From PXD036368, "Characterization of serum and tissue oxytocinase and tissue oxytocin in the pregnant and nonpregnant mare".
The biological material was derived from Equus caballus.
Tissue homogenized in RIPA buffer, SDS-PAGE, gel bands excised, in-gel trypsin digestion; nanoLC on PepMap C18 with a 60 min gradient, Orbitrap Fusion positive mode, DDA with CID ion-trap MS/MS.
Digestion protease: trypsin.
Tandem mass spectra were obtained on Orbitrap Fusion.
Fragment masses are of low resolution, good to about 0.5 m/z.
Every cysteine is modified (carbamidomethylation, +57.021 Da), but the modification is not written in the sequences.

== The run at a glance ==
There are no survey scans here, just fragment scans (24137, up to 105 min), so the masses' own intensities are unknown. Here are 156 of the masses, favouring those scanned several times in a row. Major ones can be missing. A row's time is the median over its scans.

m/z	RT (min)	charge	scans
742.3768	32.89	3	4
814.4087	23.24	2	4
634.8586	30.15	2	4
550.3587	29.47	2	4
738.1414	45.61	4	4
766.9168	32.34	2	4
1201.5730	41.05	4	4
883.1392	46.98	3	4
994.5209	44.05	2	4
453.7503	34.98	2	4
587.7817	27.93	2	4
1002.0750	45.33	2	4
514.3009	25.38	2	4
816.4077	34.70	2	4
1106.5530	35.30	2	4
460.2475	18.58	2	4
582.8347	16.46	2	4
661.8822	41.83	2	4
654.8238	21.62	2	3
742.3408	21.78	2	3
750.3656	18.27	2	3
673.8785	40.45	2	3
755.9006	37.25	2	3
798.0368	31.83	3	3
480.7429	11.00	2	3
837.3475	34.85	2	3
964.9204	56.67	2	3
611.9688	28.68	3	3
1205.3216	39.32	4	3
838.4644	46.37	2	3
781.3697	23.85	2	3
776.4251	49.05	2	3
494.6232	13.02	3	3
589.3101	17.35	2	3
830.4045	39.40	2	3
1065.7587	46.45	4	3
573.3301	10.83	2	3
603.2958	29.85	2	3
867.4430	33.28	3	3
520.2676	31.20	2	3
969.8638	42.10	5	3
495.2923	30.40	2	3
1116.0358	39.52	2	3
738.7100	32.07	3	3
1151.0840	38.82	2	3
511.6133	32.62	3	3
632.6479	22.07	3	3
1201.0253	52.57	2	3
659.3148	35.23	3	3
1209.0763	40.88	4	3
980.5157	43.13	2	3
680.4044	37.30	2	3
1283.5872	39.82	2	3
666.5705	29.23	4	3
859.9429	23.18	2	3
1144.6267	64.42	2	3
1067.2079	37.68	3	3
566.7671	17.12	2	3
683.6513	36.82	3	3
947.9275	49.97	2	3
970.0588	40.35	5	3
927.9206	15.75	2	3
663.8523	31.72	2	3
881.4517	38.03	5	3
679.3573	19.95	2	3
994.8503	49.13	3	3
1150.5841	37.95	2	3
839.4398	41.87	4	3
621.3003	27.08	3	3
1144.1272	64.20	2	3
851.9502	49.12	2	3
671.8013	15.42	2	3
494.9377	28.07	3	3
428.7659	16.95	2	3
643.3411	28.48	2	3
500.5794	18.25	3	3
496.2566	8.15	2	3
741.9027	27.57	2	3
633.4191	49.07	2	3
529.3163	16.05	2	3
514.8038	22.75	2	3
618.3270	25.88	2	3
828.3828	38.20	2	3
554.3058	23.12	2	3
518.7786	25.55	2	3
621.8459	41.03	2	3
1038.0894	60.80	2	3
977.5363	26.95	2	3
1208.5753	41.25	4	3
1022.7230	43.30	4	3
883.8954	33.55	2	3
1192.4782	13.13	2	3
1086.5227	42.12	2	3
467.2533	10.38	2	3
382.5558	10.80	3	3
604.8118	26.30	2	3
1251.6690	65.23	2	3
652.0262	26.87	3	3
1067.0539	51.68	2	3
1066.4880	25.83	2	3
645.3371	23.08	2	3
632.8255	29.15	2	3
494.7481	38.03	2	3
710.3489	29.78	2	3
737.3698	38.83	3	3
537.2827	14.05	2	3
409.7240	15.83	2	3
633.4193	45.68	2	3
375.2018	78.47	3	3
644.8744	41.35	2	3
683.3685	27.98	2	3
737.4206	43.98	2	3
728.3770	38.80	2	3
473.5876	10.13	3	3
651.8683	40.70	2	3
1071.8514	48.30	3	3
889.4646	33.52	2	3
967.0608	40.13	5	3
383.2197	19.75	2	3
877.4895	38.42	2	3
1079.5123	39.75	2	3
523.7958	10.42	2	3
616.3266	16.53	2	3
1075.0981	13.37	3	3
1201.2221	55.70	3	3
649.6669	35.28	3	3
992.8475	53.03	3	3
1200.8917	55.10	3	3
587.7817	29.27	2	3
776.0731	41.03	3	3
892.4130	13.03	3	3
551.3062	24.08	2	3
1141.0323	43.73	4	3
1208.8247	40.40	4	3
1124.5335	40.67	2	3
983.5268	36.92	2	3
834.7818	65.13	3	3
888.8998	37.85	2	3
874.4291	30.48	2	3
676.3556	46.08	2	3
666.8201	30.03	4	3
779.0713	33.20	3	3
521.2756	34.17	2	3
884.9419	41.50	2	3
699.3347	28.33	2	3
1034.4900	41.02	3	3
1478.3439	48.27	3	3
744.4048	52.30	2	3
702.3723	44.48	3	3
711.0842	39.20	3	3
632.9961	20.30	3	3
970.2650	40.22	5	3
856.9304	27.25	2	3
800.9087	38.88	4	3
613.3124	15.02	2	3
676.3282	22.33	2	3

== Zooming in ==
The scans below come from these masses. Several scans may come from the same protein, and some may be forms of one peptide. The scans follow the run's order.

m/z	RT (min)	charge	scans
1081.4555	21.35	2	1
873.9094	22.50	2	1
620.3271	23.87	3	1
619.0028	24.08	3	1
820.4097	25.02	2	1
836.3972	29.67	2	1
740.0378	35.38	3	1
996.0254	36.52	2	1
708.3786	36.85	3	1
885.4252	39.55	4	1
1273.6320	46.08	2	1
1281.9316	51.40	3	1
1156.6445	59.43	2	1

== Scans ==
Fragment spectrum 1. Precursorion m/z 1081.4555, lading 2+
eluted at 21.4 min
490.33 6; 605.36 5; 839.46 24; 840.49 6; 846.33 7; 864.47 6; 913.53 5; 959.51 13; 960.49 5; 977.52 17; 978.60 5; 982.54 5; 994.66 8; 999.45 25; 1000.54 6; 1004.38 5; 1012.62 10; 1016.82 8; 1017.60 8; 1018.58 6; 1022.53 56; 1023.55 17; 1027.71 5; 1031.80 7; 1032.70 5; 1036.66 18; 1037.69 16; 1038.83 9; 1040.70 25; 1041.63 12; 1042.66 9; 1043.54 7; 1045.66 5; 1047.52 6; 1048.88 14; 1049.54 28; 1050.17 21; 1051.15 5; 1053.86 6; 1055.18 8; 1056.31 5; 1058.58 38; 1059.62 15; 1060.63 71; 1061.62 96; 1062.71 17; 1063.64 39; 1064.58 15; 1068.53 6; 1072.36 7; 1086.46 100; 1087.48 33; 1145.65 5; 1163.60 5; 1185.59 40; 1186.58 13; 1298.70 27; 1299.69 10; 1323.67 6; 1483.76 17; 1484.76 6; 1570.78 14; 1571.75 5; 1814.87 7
Peptide call: M[Oxidation]TVDESGQLVSCSM[Oxidation]DDTVR (99%)
Protein: WD repeat-containing protein 1 (WDR1, F6Z8W0)
Peaks accounted for:
490.33  y4
605.36  y5
839.46  y7
999.45  y8
1086.46  y9
1185.59  y10
1298.70  y11
1483.76  y13
1570.78  y14
1814.87  y16
864.47  b8
977.52  b9
1163.60  b11
1323.67  b12
982.54  y8-NH3
1068.53  y9-H2O
846.33  b8-H2O
959.51  b9-H2O
1058.58  b10-H2O
1145.65  b11-H2O
840.49  y7 13C
978.60  b9 13C
1000.54  y8 13C
1059.62  b10-H2O 13C
1087.48  y9 13C
1186.58  y10 13C
1299.69  y11 13C
1484.76  y13 13C
1571.75  y14 13C

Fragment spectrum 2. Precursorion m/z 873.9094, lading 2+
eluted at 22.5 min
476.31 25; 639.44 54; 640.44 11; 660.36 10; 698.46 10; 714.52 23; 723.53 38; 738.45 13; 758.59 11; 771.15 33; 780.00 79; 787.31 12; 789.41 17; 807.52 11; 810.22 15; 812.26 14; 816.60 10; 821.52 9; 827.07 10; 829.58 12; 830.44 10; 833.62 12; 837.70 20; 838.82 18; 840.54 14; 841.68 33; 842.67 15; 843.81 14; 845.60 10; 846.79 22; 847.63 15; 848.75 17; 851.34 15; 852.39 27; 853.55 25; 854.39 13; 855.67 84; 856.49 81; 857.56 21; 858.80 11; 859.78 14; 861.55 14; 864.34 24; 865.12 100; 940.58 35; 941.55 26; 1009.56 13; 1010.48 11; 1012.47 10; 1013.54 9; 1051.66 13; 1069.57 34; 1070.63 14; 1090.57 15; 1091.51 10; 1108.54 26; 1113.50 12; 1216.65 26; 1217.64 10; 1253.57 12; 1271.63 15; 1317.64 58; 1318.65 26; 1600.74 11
Peptide call: STLQTM[Oxidation]ESDVYTEVK (99%)
Protein: Cytoskeleton associated protein 4 (CKAP4, F6VUR4)
Peaks accounted for:
476.31  y4
639.44  y5
738.45  y6
853.55  y7
940.58  y8
1069.57  y9
1216.65  y10
1317.64  y11
723.53  y12 2+
780.00  y13 2+
807.52  b7
1009.56  b9
1108.54  b10
1271.63  b11
1600.74  b14
771.15  y13-H2O 2+
660.36  b6-H2O
789.41  b7-H2O
1090.57  b10-H2O
1253.57  b11-H2O
865.12  parent-H2O 2+
640.44  y5 13C
854.39  y7 13C
941.55  y8 13C
1070.63  y9 13C
1217.64  y10 13C
1318.65  y11 13C

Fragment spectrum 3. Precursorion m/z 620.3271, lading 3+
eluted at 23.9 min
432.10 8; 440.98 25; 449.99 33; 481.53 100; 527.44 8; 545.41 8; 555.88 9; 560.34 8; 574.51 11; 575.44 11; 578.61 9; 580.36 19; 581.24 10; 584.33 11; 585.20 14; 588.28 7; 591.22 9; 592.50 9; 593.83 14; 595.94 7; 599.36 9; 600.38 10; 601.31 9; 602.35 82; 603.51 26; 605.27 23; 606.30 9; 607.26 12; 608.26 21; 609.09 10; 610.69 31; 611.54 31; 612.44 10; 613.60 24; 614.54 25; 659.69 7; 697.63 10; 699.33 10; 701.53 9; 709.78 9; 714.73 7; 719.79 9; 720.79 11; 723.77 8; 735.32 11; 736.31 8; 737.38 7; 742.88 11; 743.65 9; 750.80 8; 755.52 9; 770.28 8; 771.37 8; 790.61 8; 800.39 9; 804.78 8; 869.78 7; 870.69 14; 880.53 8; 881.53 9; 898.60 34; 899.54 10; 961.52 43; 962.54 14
Peptide call: QLKAESLQPQEDAVFR (90%)
Protein: Cytoskeleton associated protein 4 (CKAP4, F6VUR4)
Peaks accounted for:
607.26  y5
961.52  y8
481.53  y8 2+
545.41  y9 2+
709.78  y12 2+
898.60  b8
449.99  b8 2+
719.79  b13 2+
614.54  parent-H2O 3+
899.54  b8 13C
962.54  y8 13C

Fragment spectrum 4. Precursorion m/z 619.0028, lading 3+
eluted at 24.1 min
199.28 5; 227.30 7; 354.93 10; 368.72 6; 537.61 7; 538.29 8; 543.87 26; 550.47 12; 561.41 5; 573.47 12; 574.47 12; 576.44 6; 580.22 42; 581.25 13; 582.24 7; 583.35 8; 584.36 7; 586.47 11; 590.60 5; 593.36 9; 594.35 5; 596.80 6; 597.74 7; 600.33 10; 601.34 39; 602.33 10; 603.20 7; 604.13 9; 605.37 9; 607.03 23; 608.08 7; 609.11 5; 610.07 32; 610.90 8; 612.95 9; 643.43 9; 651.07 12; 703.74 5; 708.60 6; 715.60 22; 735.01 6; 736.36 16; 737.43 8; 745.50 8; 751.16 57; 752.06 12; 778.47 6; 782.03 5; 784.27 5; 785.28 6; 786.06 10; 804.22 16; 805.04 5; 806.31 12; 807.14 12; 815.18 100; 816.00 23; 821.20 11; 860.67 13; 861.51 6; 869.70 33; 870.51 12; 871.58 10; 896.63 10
Peptide call: ILQAEESTARLPEEIR (99%)
Protein: Cytoskeleton associated protein 4 (CKAP4, F6VUR4)
Peaks accounted for:
643.43  y5
586.47  y10 2+
651.07  y11 2+
715.60  y12 2+
751.16  y13 2+
815.18  y14 2+
543.87  y14 3+
227.30  b2
550.47  b10 2+
607.03  b11 2+
538.29  b5-NH3
199.28  a2

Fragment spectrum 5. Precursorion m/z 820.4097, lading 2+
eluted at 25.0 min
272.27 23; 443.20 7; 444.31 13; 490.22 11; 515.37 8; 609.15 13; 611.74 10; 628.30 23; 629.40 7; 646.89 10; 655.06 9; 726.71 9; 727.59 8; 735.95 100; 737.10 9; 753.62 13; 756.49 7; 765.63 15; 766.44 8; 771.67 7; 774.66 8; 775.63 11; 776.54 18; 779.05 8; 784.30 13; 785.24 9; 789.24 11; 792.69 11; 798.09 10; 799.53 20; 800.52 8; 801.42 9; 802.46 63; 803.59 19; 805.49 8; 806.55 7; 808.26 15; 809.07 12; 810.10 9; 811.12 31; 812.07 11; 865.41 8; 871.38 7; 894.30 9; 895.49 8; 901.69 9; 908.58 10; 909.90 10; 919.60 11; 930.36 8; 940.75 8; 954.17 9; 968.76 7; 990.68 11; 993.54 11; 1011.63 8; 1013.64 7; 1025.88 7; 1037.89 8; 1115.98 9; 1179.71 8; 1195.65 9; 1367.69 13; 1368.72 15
Peptide call: ETDNPGGQLVLAGDPR with an M+1 precursor (99%)
Protein: RNA helicase (MOV10, A0A3Q2KUW2)
Peaks accounted for:
272.27  y2
444.31  y4
515.37  y5
628.30  y6
968.76  y9
1179.71  y12
799.53  b8
1011.63  b10
1195.65  b12
1367.69  b14
443.20  b4-NH3
993.54  b10-H2O
811.12  parent-H2O 2+
629.40  y6 13C
800.52  b8 13C

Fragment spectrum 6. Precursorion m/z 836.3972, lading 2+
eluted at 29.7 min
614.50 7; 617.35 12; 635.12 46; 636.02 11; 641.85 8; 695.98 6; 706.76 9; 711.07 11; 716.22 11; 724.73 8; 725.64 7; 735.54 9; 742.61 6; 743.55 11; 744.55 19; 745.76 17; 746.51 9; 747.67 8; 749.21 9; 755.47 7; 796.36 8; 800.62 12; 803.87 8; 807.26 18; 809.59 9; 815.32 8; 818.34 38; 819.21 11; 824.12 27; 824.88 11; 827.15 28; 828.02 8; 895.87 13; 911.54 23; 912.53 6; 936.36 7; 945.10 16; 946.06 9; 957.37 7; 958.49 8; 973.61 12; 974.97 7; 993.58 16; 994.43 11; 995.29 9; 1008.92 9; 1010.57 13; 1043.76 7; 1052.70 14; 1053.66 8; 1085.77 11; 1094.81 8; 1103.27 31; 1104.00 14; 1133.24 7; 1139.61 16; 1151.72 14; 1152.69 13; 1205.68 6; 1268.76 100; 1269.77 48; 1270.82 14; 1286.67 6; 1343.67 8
Peptide call: ALGSGFEVDCSTLTSK (99%)
Protein: Tumor-associated calcium signal transducer 2 (TACSTD2, A0A9L0RQH5)
Peaks accounted for:
796.36  y7
911.54  y8
1010.57  y9
1139.61  y10
1286.67  y11
1343.67  y12
744.55  y14 2+
635.12  y11-H2O 2+
743.55  b8-H2O
912.53  y8 13C

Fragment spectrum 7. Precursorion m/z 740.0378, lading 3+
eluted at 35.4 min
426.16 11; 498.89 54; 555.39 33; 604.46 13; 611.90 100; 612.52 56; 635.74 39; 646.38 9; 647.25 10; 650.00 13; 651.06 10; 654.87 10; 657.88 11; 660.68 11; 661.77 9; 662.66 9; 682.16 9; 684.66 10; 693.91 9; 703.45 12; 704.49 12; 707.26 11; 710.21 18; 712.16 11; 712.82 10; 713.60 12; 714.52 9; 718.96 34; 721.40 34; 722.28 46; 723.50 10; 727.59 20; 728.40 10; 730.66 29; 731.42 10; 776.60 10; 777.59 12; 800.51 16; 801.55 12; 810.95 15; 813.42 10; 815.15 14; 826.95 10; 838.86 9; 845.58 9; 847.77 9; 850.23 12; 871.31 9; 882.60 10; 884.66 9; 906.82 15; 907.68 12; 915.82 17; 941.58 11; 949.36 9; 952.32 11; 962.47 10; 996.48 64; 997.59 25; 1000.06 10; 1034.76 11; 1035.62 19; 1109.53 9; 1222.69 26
Peptide call: RPAPQDSPIFLPVEDM[Oxidation]SFR (90%)
Protein: Fatty acid synthase (FASN, F7DDN1)
Peaks accounted for:
800.51  y6
996.48  y8
498.89  y8 2+
777.59  y13 2+
962.47  b9
1222.69  b11
611.90  b11 2+
660.68  b12 2+
710.21  b13 2+
555.39  y9 2+ or b10 2+
1109.53  y9 or b10
997.59  y8 13C

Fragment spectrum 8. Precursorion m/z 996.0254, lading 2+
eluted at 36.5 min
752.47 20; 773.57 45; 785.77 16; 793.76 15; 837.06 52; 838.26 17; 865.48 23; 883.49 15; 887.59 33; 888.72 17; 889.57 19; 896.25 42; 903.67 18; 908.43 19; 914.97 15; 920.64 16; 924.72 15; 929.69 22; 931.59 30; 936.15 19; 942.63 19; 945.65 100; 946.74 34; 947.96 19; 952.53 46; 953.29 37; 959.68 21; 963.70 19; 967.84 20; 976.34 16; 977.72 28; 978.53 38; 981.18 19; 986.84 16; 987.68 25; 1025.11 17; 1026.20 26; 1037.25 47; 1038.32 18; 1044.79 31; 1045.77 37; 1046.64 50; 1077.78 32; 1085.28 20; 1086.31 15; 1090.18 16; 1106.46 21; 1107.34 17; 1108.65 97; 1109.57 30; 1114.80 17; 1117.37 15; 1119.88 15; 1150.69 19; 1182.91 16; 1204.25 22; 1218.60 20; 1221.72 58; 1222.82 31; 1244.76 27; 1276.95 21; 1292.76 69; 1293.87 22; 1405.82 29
Peptide call: SLGEAQLALYGDVEELKR (99%)
Protein: Cytoskeleton associated protein 4 (CKAP4, F6VUR4)
Peaks accounted for:
773.57  y6
945.65  y8
1108.65  y9
1221.72  y10
1292.76  y11
1405.82  y12
896.25  y16 2+
952.53  y17 2+
883.49  b9
1046.64  b10
1218.60  b12
752.47  b8-H2O
865.48  b9-H2O
946.74  y8 13C
1109.57  y9 13C
1222.82  y10 13C
1293.87  y11 13C

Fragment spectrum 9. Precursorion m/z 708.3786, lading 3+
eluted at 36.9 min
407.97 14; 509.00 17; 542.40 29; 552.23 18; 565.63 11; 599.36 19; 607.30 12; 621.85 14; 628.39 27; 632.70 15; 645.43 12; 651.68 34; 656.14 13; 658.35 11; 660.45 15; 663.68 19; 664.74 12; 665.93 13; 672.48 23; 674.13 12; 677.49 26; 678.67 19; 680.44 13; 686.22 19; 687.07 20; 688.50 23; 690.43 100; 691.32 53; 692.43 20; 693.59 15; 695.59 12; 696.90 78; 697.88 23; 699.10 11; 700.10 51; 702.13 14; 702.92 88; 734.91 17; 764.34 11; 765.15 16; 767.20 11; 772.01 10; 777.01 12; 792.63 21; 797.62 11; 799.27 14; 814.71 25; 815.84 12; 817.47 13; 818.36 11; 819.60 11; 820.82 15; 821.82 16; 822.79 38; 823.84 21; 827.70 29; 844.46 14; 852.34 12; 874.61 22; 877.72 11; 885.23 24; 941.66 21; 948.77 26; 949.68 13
Peptide call: no peptide assigned

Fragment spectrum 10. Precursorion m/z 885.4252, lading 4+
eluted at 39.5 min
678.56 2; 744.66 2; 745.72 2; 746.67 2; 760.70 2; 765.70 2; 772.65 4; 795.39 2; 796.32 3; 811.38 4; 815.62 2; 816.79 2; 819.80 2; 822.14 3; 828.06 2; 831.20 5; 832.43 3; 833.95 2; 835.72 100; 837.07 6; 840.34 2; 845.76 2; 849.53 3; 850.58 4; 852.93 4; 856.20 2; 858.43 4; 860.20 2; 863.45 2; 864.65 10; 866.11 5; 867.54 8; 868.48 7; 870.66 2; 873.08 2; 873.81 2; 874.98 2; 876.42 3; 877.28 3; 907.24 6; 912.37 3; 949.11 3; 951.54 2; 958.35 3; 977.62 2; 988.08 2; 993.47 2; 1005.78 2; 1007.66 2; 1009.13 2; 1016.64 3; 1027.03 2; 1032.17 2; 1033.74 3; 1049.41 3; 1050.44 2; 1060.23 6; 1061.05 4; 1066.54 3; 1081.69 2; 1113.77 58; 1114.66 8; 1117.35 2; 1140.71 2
Peptide call: no confident match

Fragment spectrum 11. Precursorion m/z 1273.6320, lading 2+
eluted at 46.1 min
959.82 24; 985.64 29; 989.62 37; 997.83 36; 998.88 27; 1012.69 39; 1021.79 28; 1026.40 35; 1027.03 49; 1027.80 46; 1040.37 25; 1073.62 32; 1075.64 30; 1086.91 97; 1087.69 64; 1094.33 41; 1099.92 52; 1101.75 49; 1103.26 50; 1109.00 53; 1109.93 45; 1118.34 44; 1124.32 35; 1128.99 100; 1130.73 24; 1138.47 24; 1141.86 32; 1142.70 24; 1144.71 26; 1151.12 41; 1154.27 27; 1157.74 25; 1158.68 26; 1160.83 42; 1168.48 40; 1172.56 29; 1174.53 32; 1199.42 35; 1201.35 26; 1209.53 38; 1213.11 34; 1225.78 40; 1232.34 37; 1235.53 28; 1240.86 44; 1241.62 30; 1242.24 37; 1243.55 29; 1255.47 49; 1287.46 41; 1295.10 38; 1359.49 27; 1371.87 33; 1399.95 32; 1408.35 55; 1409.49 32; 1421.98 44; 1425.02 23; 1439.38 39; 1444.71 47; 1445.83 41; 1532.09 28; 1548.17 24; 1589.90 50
Peptide call: SQLFVEGLVQGNVTSTESM[Oxidation]DFLK with an M+1 precursor (25%)
Protein: Nardilysin (NRDC, A0A9L0S5G7), if the peptide is right
Peaks accounted for:
1073.62  y9
1174.53  y10
1444.71  y13
1101.75  b10
1158.68  b11
1371.87  b13
1445.83  y13 13C

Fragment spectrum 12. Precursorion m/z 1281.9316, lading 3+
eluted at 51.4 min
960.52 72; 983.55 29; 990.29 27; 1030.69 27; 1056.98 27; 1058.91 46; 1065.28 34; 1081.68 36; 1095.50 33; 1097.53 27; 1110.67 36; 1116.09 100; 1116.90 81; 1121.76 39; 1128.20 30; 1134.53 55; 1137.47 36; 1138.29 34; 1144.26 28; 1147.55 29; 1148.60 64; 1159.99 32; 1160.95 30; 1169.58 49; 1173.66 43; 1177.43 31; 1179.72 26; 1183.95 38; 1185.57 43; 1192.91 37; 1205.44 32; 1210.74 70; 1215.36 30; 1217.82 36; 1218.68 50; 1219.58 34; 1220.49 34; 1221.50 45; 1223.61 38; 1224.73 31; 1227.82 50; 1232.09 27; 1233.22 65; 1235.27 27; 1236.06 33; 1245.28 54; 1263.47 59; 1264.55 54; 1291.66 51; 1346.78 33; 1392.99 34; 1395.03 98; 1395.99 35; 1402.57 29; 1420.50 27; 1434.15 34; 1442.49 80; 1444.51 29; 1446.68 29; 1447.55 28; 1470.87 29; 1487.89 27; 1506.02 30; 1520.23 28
Peptide call: YLNQDYEALHAECLEAGALFQ[Deamidated]DPSFPAGPSSLGFK (25%); alternatively YLN[Deamidated]QDYEALHAECLEAGALFQDPSFPAGPSSLGFK (20%); alternatively YLNQ[Deamidated]DYEALHAECLEAGALFQDPSFPAGPSSLGFK (5%)
Same sequence; the site is what is uncertain.
Protein: Calpain-2 catalytic subunit (CAPN2, F6PGW8), if the peptide is right
Peaks accounted for (top candidate):
960.52  y10
1291.66  y13
1081.68  b19 2+

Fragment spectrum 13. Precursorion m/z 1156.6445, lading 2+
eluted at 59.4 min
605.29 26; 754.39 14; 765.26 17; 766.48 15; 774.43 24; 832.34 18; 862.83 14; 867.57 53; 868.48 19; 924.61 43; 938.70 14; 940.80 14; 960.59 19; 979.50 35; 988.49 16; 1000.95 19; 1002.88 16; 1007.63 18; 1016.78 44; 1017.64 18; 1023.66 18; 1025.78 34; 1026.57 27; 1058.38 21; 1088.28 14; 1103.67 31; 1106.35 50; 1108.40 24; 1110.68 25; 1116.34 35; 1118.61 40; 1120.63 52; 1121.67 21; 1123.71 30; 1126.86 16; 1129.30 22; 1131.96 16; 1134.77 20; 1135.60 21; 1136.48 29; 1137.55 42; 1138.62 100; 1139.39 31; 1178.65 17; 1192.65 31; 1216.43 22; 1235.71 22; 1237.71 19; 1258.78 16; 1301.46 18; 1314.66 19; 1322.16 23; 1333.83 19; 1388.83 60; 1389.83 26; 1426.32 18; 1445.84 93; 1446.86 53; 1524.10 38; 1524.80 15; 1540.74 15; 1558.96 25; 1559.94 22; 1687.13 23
Peptide call: GLIAEAAQLGPVGGVFNLAM[Oxidation]VLR (90%)
Protein: Fatty acid synthase (FASN, F7DDN1)
Peaks accounted for:
605.29  y5
979.50  y8
1135.60  y10
1192.65  y11
1388.83  y13
1445.84  y14
1558.96  y15
754.39  b8
867.57  b9
924.61  b10
1120.63  b12
1333.83  b15
1118.61  y10-NH3
1103.67  b12-NH3
868.48  b9 13C
1121.67  b12 13C
1389.83  y13 13C
1446.86  y14 13C
1559.94  y15 13C

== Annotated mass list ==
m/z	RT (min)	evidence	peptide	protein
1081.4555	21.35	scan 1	M[Oxidation]TVDESGQLVSCSM[Oxidation]DDTVR	WDR1
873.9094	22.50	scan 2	STLQTM[Oxidation]ESDVYTEVK	CKAP4
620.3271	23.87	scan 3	QLKAESLQPQEDAVFR	CKAP4
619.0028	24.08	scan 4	ILQAEESTARLPEEIR	CKAP4
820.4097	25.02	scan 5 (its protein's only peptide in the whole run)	ETDNPGGQLVLAGDPR with an M+1 precursor	MOV10 (rests on one peptide)
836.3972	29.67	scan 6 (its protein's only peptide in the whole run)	ALGSGFEVDCSTLTSK	TACSTD2 (rests on one peptide)
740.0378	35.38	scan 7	RPAPQDSPIFLPVEDM[Oxidation]SFR	FASN
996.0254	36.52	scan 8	SLGEAQLALYGDVEELKR	CKAP4
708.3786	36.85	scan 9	unassigned	-
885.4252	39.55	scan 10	unassigned	-
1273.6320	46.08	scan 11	SQLFVEGLVQGNVTSTESM[Oxidation]DFLK with an M+1 precursor (only a guess)	NRDC, if the peptide is right
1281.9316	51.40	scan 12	YLNQDYEALHAECLEAGALFQ[Deamidated]DPSFPAGPSSLGFK (only a guess)	CAPN2, if the peptide is right
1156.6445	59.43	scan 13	GLIAEAAQLGPVGGVFNLAM[Oxidation]VLR	FASN

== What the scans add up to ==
- Scans 2, 3, 4 and 8: 4 peptides of Cytoskeleton associated protein 4 (CKAP4, F6VUR4). These scans cover residues 295-309, 339-354, 362-377 and 458-475 of its 586 residues.
- Scans 7 and 13: 2 peptides of Fatty acid synthase (FASN, F7DDN1). These scans cover residues 1488-1506 and 2036-2058 of its 2594 residues.